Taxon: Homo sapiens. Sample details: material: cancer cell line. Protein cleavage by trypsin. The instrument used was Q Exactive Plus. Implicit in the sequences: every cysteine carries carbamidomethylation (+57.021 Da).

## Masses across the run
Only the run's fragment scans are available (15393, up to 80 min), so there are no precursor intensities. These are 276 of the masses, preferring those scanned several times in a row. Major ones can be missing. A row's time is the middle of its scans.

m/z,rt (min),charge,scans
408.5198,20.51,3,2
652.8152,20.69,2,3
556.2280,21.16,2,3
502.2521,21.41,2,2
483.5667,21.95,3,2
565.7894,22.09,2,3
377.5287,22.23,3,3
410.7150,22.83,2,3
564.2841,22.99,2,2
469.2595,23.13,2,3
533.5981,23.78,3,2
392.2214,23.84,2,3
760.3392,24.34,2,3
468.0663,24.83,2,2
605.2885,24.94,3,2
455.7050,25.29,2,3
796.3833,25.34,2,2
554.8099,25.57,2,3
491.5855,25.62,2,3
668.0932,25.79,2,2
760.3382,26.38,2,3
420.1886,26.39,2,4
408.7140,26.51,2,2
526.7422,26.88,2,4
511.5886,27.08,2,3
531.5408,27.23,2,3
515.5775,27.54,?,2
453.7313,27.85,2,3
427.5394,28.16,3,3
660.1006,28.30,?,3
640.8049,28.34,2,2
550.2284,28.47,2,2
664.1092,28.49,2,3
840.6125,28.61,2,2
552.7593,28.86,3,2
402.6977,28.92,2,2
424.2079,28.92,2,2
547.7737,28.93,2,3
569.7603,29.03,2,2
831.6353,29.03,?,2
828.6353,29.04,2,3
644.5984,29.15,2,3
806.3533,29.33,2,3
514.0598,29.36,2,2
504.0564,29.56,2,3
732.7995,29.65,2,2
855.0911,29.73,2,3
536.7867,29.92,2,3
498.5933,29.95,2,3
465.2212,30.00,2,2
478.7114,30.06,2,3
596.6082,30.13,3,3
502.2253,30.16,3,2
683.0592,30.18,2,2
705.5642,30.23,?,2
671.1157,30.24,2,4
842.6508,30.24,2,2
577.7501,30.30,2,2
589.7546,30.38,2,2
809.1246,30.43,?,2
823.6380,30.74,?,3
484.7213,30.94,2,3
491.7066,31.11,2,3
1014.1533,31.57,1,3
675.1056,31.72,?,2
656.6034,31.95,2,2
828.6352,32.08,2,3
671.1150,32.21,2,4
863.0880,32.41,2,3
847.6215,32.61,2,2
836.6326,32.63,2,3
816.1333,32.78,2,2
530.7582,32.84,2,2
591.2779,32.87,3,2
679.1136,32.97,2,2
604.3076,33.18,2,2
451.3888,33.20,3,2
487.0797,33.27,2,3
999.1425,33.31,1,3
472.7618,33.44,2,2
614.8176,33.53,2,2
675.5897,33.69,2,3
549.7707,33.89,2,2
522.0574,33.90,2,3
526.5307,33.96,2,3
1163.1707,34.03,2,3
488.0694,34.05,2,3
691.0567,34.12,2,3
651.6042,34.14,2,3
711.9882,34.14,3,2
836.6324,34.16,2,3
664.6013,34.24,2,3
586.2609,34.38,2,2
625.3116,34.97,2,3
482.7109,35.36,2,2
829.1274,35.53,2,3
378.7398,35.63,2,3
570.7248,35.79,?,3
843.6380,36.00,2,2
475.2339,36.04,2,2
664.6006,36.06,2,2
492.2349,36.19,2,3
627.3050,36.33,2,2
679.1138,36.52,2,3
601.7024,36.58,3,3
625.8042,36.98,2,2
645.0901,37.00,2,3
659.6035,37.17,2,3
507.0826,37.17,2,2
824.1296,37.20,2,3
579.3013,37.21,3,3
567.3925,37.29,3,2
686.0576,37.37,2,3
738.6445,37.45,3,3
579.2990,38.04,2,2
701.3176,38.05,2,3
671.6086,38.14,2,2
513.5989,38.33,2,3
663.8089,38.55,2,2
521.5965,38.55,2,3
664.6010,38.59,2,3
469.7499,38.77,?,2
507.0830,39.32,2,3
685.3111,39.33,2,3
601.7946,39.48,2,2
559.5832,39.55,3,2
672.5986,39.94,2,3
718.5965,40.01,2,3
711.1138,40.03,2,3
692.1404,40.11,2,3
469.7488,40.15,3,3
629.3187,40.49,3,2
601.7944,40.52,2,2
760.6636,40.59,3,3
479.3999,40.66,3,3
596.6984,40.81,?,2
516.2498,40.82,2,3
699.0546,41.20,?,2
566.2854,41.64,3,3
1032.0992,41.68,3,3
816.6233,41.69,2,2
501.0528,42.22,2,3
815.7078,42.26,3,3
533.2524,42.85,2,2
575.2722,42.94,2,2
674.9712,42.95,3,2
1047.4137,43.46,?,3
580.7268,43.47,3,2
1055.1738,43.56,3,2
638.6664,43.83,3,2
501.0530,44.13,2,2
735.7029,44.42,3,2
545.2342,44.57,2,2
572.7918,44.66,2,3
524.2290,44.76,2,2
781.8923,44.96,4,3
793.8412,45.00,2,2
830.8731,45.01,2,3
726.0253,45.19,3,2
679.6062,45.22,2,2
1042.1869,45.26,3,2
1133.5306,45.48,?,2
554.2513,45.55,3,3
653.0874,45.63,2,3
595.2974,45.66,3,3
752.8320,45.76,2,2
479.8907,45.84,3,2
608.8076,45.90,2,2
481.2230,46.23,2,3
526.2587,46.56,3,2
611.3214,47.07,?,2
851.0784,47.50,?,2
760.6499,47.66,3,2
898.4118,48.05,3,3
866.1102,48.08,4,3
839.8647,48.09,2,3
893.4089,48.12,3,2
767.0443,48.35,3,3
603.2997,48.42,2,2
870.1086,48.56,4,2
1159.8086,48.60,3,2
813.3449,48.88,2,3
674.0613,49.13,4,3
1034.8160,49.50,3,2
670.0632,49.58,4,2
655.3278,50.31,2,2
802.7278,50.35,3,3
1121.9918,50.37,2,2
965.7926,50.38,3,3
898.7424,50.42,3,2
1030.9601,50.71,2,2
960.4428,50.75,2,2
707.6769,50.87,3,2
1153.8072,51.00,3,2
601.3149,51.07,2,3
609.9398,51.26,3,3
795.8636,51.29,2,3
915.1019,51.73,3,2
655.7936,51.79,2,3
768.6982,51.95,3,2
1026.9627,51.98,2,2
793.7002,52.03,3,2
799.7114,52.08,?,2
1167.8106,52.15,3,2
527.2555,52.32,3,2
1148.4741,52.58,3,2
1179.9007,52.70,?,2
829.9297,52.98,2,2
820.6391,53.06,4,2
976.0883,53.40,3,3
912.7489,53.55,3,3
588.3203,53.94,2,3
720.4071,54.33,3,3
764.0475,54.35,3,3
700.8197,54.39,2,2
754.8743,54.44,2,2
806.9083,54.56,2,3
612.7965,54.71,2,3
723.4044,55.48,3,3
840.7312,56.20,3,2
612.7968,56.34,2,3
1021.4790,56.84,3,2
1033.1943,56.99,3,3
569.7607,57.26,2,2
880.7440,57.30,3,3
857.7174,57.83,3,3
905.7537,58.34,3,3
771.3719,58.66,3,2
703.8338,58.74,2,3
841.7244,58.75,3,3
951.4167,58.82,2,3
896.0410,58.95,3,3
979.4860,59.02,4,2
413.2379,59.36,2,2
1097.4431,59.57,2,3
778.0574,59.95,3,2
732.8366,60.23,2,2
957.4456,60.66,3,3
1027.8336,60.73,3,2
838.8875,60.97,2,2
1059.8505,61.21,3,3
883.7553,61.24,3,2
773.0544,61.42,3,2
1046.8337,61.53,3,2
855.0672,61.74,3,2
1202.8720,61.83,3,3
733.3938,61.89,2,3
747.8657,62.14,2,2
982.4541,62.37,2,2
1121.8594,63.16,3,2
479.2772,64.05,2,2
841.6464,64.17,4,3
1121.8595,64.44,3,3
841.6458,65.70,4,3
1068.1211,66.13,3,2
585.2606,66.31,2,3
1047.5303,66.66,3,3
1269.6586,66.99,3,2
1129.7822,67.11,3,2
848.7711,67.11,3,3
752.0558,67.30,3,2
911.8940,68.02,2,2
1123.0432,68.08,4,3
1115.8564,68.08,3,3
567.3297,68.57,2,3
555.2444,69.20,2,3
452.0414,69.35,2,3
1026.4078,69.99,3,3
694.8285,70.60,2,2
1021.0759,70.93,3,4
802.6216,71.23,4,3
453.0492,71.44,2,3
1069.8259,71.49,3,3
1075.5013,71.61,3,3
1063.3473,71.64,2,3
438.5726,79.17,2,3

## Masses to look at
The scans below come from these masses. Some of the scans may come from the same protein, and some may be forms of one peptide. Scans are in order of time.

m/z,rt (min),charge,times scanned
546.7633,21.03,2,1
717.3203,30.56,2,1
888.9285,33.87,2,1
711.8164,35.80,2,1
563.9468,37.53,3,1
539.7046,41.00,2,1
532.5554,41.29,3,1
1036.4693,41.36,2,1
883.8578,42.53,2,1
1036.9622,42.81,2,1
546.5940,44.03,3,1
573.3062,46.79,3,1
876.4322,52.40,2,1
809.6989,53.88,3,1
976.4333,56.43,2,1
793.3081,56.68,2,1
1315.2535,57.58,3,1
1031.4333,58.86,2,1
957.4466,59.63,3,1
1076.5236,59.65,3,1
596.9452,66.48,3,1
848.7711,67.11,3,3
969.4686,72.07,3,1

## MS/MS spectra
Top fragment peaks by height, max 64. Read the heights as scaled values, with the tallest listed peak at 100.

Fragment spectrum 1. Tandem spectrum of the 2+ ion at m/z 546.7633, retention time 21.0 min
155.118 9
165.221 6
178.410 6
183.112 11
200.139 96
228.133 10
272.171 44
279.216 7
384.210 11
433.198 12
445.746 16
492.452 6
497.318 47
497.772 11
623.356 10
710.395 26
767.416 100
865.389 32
Marked peaks: 272.171 [y2 +PR] | 865.389 [y7] | 433.198 [y7(2+)] | 228.133 [b2 +VQ] | 767.416 [y7-H3PO4] | 384.210 [y7-H3PO4(2+)] | 200.139 [a2] | 497.772 [precursor-H3PO4(2+)]
Proposed peptide: VQS(+79.97)LAQNPR - 30%
Protein: Protein cramped-like (CRAMP1, Q96RY5), if the peptide is right

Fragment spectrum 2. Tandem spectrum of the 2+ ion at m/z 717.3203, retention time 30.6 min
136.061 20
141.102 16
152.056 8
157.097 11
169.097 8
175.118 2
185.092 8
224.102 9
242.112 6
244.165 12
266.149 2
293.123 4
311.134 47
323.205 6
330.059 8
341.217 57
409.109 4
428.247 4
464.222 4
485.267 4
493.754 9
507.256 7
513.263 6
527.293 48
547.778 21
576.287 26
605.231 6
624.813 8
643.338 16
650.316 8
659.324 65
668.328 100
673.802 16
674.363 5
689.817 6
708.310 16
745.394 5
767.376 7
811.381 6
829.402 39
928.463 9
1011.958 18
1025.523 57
Marked peaks: 244.165 [y2 +PK] | 341.217 [y3 +P] | 428.247 [y4 +S] | 485.267 [y5 +G] | 643.338 [y7 +GT] | 829.402 [y9 +GE] | 928.463 [y10 +V] | 1025.523 [y11 +P] | 513.263 [y11(2+)] | 673.802 [y14(2+) +PGS(+79.97)] | 185.092 [b2 +SP] | 242.112 [b3 +G] | 409.109 [b4 +S(+79.97)] | 605.231 [b6 +PV] | 323.205 [y3-H2O] | 811.381 [y9-H2O] | 547.778 [y12-H3PO4(2+)] | 576.287 [y13-H3PO4(2+)] | 624.813 [y14-H3PO4(2+)] | 224.102 [b3-H2O] | 311.134 [b4-H3PO4] | 507.256 [b6-H3PO4] | 157.097 [a2] | 668.328 [precursor-H3PO4(2+)] | 708.310 [precursor-H2O(2+)]
Proposed peptide: SPGS(+79.97)PVGEGTGSPPK - 99%
Protein: Alpha-adducin (ADD1, P35611)

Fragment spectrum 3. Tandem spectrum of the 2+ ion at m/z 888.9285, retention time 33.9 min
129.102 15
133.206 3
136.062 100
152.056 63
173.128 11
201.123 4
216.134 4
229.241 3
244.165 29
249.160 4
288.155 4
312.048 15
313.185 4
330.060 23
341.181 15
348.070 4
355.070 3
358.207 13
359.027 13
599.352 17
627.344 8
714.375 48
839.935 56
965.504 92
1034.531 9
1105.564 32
Marked peaks: 244.165 [y2 +PK] | 358.207 [y3 +N] | 599.352 [y5 +LQ] | 714.375 [y6 +D] | 965.504 [y9 +PPG] | 201.123 [b2 +SI] | 288.155 [b3 +S] | 129.102 [y1-H2O] | 1034.531 [y10-H3PO4] | 1105.564 [y11-H3PO4] | 341.181 [b4-H2O] | 627.344 [b7-H2O] | 173.128 [a2] | 839.935 [precursor-H3PO4(2+)] | 216.134 [SK internal]
Proposed peptide: SISASKAS(+79.97)PPGDLQNPK - 98%
Protein: DNA fragmentation factor subunit alpha (DFFA, O00273)

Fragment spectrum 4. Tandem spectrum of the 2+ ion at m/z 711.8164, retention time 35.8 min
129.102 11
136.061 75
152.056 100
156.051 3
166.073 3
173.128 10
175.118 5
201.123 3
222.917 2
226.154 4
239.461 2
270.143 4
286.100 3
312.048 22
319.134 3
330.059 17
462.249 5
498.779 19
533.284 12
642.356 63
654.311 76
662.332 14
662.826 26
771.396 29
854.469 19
Marked peaks: none
Proposed peptide: unknown

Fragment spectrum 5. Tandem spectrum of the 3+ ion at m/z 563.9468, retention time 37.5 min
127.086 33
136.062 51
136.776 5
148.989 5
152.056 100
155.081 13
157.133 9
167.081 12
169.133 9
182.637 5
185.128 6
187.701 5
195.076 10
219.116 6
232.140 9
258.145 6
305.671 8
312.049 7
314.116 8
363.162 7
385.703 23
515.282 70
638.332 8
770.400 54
Marked peaks: 515.282 [y5] | 258.145 [y5(2+)] | 770.400 [y8 +PGT] | 385.703 [y8(2+)] | 185.128 [b2 +LA] | 157.133 [a2]
Proposed peptide: LAS(+79.97)PM(+15.99)KPVPGTPPSSK - 60%
Protein: Mediator of RNA polymerase II transcription subunit 1 (MED1, Q15648), if the peptide is right

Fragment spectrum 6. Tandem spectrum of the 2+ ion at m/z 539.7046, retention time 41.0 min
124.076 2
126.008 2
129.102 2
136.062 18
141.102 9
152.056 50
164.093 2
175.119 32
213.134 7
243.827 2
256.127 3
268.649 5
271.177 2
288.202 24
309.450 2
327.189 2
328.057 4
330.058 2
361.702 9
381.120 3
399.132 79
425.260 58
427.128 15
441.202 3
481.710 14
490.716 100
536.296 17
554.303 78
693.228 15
Marked peaks: none
Proposed peptide: no reliable match

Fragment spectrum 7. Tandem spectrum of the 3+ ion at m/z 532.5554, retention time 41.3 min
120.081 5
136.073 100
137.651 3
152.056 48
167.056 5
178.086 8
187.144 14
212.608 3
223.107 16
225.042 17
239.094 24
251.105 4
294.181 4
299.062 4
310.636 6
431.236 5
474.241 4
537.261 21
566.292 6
Marked peaks: 294.181 [y2 +FK] | 431.236 [y3 +H] | 474.241 [y8(2+)] | 251.105 [b2 +YS] | 537.261 [y10-H3PO4(2+)] | 223.107 [a2] | 120.081 [F immonium] | 136.073 [Y immonium]
Proposed peptide: YSSSGS(+79.97)PANSFHFK - 85%
Protein: Eukaryotic elongation factor 2 kinase (EEF2K, O00418)

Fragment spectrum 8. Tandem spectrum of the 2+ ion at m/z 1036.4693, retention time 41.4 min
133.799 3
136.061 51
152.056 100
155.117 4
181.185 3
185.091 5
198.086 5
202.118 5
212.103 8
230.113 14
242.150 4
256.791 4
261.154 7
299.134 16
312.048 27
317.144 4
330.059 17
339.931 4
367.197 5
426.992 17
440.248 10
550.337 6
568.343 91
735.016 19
Marked peaks: 261.154 [y2 +NK] | 568.343 [y5 +PPL] | 230.113 [b2 +QT] | 317.144 [b3 +S] | 212.103 [b2-H2O] | 299.134 [b3-H2O] | 202.118 [a2]
Proposed peptide: QTSIQSPSSYGNSS(+79.97)PPLNK - 35%; else QTSIQS(+79.97)PSSYGNSSPPLNK - 10%
The fragments leave the site open.
Protein: Tumor protein 63 (TP63, Q9H3D4), if the peptide is right

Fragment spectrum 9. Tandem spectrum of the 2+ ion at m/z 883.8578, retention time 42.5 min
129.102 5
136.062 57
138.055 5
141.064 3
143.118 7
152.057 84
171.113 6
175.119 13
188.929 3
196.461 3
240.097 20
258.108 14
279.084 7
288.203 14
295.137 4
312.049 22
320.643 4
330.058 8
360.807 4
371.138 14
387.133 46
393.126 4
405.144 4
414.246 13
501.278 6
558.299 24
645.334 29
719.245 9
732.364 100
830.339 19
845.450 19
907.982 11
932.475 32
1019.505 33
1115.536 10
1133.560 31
Marked peaks: 175.119 [y1 +R] | 288.203 [y2 +L] | 830.339 [y8] | 258.108 [b2 +EQ] | 405.144 [b3 +M(+15.99)] | 414.246 [y4-H3PO4] | 501.278 [y5-H3PO4] | 558.299 [y6-H3PO4] | 645.334 [y7-H3PO4] | 732.364 [y8-H3PO4] | 845.450 [y9-H3PO4] | 932.475 [y10-H3PO4] | 1019.505 [y11-H3PO4] | 1133.560 [y12-H3PO4] | 240.097 [b2-H2O] | 387.133 [b3-H2O] | 719.245 [b6-H2O] | 279.084 [M(+15.99)M internal] | 393.126 [M(+15.99)MN internal]
Proposed peptide: EQM(+15.99)MNSSISSGSGS(+79.97)LR - 80%; else EQM(+15.99)MNSSISSGS(+79.97)GSLR - 15%
The fragments leave the site open.
Protein: Disks large homolog 1 (DLG1, Q12959)

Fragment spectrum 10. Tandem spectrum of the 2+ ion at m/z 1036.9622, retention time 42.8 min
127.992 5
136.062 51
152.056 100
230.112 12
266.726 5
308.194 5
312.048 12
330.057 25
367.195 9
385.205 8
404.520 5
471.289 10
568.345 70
Marked peaks: 471.289 [y4] | 568.345 [y5 +P] | 230.112 [b2 +QT]
Proposed peptide: QTS(+79.97)IQSPSSYGN(+0.98)SSPPLNK - 15%; else QTS(+79.97)IQ(+0.98)SPSSYGNSSPPLNK - 10%
Protein: Tumor protein 63 (TP63, Q9H3D4), if the peptide is right

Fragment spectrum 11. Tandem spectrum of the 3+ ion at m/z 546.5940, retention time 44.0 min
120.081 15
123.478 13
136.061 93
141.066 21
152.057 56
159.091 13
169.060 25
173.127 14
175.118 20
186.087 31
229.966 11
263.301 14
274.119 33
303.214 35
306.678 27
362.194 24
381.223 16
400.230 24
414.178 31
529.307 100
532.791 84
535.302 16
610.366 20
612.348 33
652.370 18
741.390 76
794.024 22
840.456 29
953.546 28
Marked peaks: 175.118 [y1 +R] | 303.214 [y2 +K] | 529.307 [y4 +PE] | 186.087 [b2 +AN] | 612.348 [y5-H3PO4] | 306.678 [y5-H3PO4(2+)] | 741.390 [y6-H3PO4] | 840.456 [y7-H3PO4] | 953.546 [y8-H3PO4] | 169.060 [b2-NH3] | 274.119 [SW internal] | 159.091 [W immonium]
Proposed peptide: ANSWQLVET(+79.97)PEKR - 99%
Protein: Disks large-associated protein 4 (DLGAP4, Q9Y2H0)

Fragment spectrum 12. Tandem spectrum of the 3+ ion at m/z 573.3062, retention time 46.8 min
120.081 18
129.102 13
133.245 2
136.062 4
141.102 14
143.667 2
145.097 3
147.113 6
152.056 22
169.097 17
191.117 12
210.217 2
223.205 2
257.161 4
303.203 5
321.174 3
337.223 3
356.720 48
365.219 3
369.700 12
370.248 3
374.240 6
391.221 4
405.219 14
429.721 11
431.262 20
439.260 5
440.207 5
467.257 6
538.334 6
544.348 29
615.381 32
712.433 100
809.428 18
Marked peaks: 147.113 [y1 +K] | 303.203 [y3 +GV] | 374.240 [y4 +A] | 431.262 [y5 +G] | 544.348 [y6 +L] | 615.381 [y7 +A] | 712.433 [y8 +P] | 356.720 [y8(2+)] | 129.102 [y1-H2O] | 321.174 [b6-H3PO4(2+)] | 369.700 [b7-H3PO4(2+)] | 809.428 [b8-H3PO4] | 405.219 [b8-H3PO4(2+)] | 191.117 [a2] | 141.102 [PA-CO internal] | 169.097 [PA internal] | 257.161 [KQ internal] | 365.219 [PPAV internal] | 120.081 [F immonium]
Proposed peptide: AFKQS(+79.97)PPAVPALGAGVK - 99%
Protein: Tumor protein p73 (TP73, O15350)

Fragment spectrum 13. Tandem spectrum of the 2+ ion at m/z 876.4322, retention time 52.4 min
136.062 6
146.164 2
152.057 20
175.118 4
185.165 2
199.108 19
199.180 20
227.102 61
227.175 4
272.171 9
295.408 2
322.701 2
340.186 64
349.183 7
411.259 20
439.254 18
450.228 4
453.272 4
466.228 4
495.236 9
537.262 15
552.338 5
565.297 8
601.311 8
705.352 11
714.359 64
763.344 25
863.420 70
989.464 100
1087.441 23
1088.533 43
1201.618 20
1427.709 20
Marked peaks: 175.118 [y1 +R] | 349.183 [y3 +SS] | 450.228 [y4 +T] | 537.262 [y5 +S] | 863.420 [y8 +PTQ] | 1087.441 [y10 +GS(+79.97)] | 763.344 [y14(2+)] | 227.175 [b2 +II] | 453.272 [b4 +PE] | 989.464 [y10-H3PO4] | 495.236 [y10-H3PO4(2+)] | 1088.533 [y11-H3PO4] | 1201.618 [y12-H3PO4] | 601.311 [y12-H3PO4(2+)] | 1427.709 [y14-H3PO4] | 714.359 [y14-H3PO4(2+)] | 199.180 [a2] | 199.108 [PT internal] | 227.102 [PE internal] | 340.186 [IPE internal] | 439.254 [PELV internal]
Proposed peptide: IIPELVGS(+79.97)PTQSTSSR - 99%
Protein: Bromodomain and WD repeat-containing protein 1 (BRWD1, Q9NSI6)

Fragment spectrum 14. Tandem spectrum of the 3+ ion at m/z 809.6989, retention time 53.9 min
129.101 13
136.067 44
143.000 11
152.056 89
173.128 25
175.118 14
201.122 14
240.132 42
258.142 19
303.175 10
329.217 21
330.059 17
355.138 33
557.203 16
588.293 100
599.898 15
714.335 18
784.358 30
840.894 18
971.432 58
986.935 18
Marked peaks: 175.118 [y1 +R] | 303.175 [y2 +Q] | 588.293 [y5 +PGM] | 201.122 [b2 +VT] | 258.142 [b3 +G] | 714.335 [y7-H3PO4] | 971.432 [y10-H3PO4] | 784.358 [y15-H3PO4(2+)] | 840.894 [y16-H3PO4(2+)] | 986.935 [y18-H3PO4(2+)] | 240.132 [b3-H2O] | 173.128 [a2]
Proposed peptide: VTGVYELSLCHVADAGS(+79.97)PGMQR - 90%
Protein: Kinesin-like protein KIF1A (KIF1A, Q12756)

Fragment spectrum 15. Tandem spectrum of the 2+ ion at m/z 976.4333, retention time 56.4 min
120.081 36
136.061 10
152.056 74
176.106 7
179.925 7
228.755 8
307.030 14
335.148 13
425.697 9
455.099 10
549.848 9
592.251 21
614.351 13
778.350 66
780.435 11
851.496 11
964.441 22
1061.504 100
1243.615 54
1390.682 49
Marked peaks: 335.148 [y2 +CR] | 592.251 [y4 +QE] | 778.350 [y6 +SV] | 964.441 [y8 +SV] | 1061.504 [y9 +P] | 1243.615 [y11-H3PO4] | 1390.682 [b14-H3PO4] | 120.081 [F immonium]
Proposed peptide: FTSGAFLS(+79.97)PSVSVQECR - 90%
Protein: Nuclear pore complex protein Nup98-Nup96 (NUP98, P52948)

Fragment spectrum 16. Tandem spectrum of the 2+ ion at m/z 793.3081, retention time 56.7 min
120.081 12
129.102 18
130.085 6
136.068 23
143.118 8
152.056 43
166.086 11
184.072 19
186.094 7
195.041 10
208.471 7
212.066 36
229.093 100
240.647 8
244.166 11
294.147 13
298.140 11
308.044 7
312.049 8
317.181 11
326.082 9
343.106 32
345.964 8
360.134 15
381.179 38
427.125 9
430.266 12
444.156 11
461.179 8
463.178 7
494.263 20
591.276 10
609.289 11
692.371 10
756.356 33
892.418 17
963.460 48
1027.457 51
Marked peaks: 294.147 [y2 +M(+15.99)K] | 381.179 [y3 +S] | 494.263 [y4 +L] | 609.289 [y5 +D] | 756.356 [y6 +F] | 229.093 [b2 +NN] | 360.134 [b3 +M] | 461.179 [b4 +T] | 129.102 [y1-H2O] | 130.085 [y1-NH3] | 317.181 [y3-CH4SO] | 430.266 [y4-CH4SO] | 591.276 [y5-H2O] | 1027.457 [y9-H3PO4] | 212.066 [b2-NH3] | 343.106 [b3-NH3] | 444.156 [b4-NH3] | 120.081 [F immonium]
Proposed peptide: NNMTAS(+79.97)MFDLSM(+15.99)K - 99%
Protein: Rab11 family-interacting protein 1 (RAB11FIP1, Q6WKZ4) (or a close relative)

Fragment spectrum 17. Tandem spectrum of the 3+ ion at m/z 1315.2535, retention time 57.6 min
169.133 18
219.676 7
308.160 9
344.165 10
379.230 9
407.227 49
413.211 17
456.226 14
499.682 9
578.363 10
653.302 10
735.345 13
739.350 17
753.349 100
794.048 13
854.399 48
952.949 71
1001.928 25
Marked peaks: 413.211 [y3 +HEK] | 753.349 [y6 +PQD] | 854.399 [y7 +T] | 739.350 [y13(2+)] | 1001.928 [y18(2+)] | 308.160 [b3 +(-17.03)-QVP] | 407.227 [b4 +V] | 735.345 [y6-H2O] | 653.302 [y11-H2O(2+)] | 952.949 [y18-H3PO4(2+)] | 379.230 [a4] | 456.226 [PVMQ internal]
Proposed peptide: (-17.03)-QVPVMQGTGM(+15.99)QGASIQGGSQPGGFS(+79.97)PGQNQVTPQDHEK - 55%
Protein: Cleavage stimulation factor subunit 2 (CSTF2, P33240), if the peptide is right

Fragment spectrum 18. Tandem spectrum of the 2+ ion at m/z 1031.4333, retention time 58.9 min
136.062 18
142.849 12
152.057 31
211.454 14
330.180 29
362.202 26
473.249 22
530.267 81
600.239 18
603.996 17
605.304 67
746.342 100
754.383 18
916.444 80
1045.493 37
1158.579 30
Marked peaks: 473.249 [y4] | 530.267 [y5 +G] | 746.342 [y7 +SE] | 916.444 [y9 +GI] | 1045.493 [y10 +E] | 1158.579 [y11 +L] | 330.180 [b3-H2O]
Proposed peptide: FSLCS(+79.97)DNLEGISEGPSNR - 60%; else FS(+79.97)LCSDNLEGISEGPSNR - 30%
The fragments leave the site open.
Protein: GTPase-activating protein and VPS9 domain-containing protein 1 (GAPVD1, Q14C86)

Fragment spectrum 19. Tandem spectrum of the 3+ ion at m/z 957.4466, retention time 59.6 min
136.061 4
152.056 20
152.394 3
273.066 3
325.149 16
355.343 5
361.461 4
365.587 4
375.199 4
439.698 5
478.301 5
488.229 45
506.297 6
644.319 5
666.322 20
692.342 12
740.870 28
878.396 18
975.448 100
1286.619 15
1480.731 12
Marked peaks: 666.322 [y6] | 878.396 [y8 +PD] | 439.698 [y8(2+)] | 975.448 [y9 +P] | 488.229 [y9(2+)] | 1286.619 [y12 +PTI] | 692.342 [y13(2+) +P] | 1480.731 [y14 +P] | 740.870 [y14(2+)] | 325.149 [y6-NH3(2+)] | 506.297 [PPPTI internal]
Proposed peptide: AGSNEDPILAPSGT(+79.97)PPPTIPPDETFGGR - 20%; else AGS(+79.97)NEDPILAPSGTPPPTIPPDETFGGR - 20%; else AGSNEDPILAPS(+79.97)GTPPPTIPPDETFGGR - 15%
The fragments leave the site open.
Protein: Proline-, glutamic acid- and leucine-rich protein 1 (PELP1, Q8IZL8), if the peptide is right

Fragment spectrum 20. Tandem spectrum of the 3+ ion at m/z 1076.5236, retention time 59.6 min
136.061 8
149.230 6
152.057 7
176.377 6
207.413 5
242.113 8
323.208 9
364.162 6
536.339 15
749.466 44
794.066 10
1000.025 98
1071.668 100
Marked peaks: 749.466 [y7] | 1071.668 [y10 +PPK] | 536.339 [y10(2+)] | 1000.025 [y19(2+)] | 242.113 [b3-H2O] | 323.208 [PPK internal]
Proposed peptide: TTGMSQS(+79.97)TELLPDATDEEVAPPKPPLPGIR - 15%; else TTGMS(+79.97)QSTELLPDATDEEVAPPKPPLPGIR - 15%; else TTGMSQST(+79.97)ELLPDATDEEVAPPKPPLPGIR - 10%; else TT(+79.97)GMSQSTELLPDATDEEVAPPKPPLPGIR - 10%
The fragments leave the site open.
Protein: Rap guanine nucleotide exchange factor 1 (RAPGEF1, Q13905), if the peptide is right

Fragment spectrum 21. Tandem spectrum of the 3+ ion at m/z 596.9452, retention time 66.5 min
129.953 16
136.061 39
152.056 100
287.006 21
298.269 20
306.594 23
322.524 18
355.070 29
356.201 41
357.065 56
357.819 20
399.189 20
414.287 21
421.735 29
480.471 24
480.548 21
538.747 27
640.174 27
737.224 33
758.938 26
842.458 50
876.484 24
Marked peaks: 842.458 [y8] | 421.735 [y8(2+)] | 640.174 [b5] | 737.224 [b6 +P]
Proposed peptide: T(+79.97)PS(+79.97)PPPPIPEDIALGK - 60%
Protein: Zinc finger CCCH domain-containing protein 13 (ZC3H13, Q5T200), if the peptide is right

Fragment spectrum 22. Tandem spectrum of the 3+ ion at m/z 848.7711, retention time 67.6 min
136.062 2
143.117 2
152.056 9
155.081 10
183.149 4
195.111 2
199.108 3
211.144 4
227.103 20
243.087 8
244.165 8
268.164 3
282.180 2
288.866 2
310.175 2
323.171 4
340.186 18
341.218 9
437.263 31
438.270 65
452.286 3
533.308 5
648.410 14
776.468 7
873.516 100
Marked peaks: 244.165 [y2 +PK] | 341.218 [y3 +P] | 438.270 [y4 +P] | 648.410 [y6 +PL] | 776.468 [y8 +GA] | 873.516 [y9 +P] | 437.263 [y9(2+)] | 268.164 [b3 +GIP] | 452.286 [b5 +LA] | 143.117 [a2] | 155.081 [PG internal] | 183.149 [IP-CO internal] | 195.111 [PP internal] | 199.108 [PE-CO internal] | 211.144 [IP internal] | 227.103 [PE internal] | 282.180 [PLA internal] | 323.171 [PGAP internal] | 340.186 [PEL internal] | 533.308 [PGAPLP internal]
Proposed peptide: GIPLATGDTS(+79.97)PEPELLPGAPLPPPK - 70%; else GIPLATGDT(+79.97)SPEPELLPGAPLPPPK - 10%; else GIPLAT(+79.97)GDTSPEPELLPGAPLPPPK - 10%
The fragments leave the site open.
Protein: Eukaryotic translation initiation factor 3 subunit G (EIF3G, O75821)

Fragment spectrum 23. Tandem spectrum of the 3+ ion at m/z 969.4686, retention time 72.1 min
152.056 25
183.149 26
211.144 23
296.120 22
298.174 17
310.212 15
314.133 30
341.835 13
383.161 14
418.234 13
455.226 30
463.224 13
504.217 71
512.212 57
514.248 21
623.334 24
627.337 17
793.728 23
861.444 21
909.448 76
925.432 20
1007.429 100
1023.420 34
Marked peaks: none
Proposed peptide: unidentified

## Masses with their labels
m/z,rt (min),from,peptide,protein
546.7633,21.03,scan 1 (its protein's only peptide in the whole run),VQS(+79.97)LAQNPR (only a guess),"CRAMP1, if the peptide is right (rests on one peptide)"
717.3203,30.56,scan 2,SPGS(+79.97)PVGEGTGSPPK,ADD1
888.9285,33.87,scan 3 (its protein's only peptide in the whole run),SISASKAS(+79.97)PPGDLQNPK,DFFA (rests on one peptide)
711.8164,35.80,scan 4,unlabelled,-
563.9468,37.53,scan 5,LAS(+79.97)PM(+15.99)KPVPGTPPSSK (uncertain),"MED1, if the peptide is right"
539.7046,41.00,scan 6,unlabelled,-
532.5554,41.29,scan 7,YSSSGS(+79.97)PANSFHFK,EEF2K
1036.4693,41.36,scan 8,QTSIQSPSSYGNSS(+79.97)PPLNK (only a guess),"TP63, if the peptide is right"
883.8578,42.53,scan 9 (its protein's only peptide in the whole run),EQM(+15.99)MNSSISSGSGS(+79.97)LR (site uncertain),DLG1 (rests on one peptide)
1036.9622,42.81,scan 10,QTS(+79.97)IQSPSSYGN(+0.98)SSPPLNK (only a guess),"TP63, if the peptide is right"
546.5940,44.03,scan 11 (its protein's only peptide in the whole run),ANSWQLVET(+79.97)PEKR,DLGAP4 (rests on one peptide)
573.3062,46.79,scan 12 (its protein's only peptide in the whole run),AFKQS(+79.97)PPAVPALGAGVK,TP73 (rests on one peptide)
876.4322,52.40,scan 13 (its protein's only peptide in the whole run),IIPELVGS(+79.97)PTQSTSSR,BRWD1 (rests on one peptide)
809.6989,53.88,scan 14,VTGVYELSLCHVADAGS(+79.97)PGMQR,KIF1A
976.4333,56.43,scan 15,FTSGAFLS(+79.97)PSVSVQECR,NUP98
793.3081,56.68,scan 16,NNMTAS(+79.97)MFDLSM(+15.99)K,RAB11FIP1 (or a close relative)
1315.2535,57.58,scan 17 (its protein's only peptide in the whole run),(-17.03)-QVPVMQGTGM(+15.99)QGASIQGGSQPGGFS(+79.97)PGQNQVTPQDHEK (uncertain),"CSTF2, if the peptide is right (rests on one peptide)"
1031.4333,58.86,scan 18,FSLCS(+79.97)DNLEGISEGPSNR (site uncertain),GAPVD1
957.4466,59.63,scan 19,AGSNEDPILAPSGT(+79.97)PPPTIPPDETFGGR (only a guess),"PELP1, if the peptide is right"
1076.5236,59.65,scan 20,TTGMSQS(+79.97)TELLPDATDEEVAPPKPPLPGIR (only a guess),"RAPGEF1, if the peptide is right"
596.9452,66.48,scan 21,T(+79.97)PS(+79.97)PPPPIPEDIALGK (uncertain),"ZC3H13, if the peptide is right"
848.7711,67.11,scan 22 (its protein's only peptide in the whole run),GIPLATGDTS(+79.97)PEPELLPGAPLPPPK (site uncertain),EIF3G (rests on one peptide)
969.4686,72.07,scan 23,unlabelled,-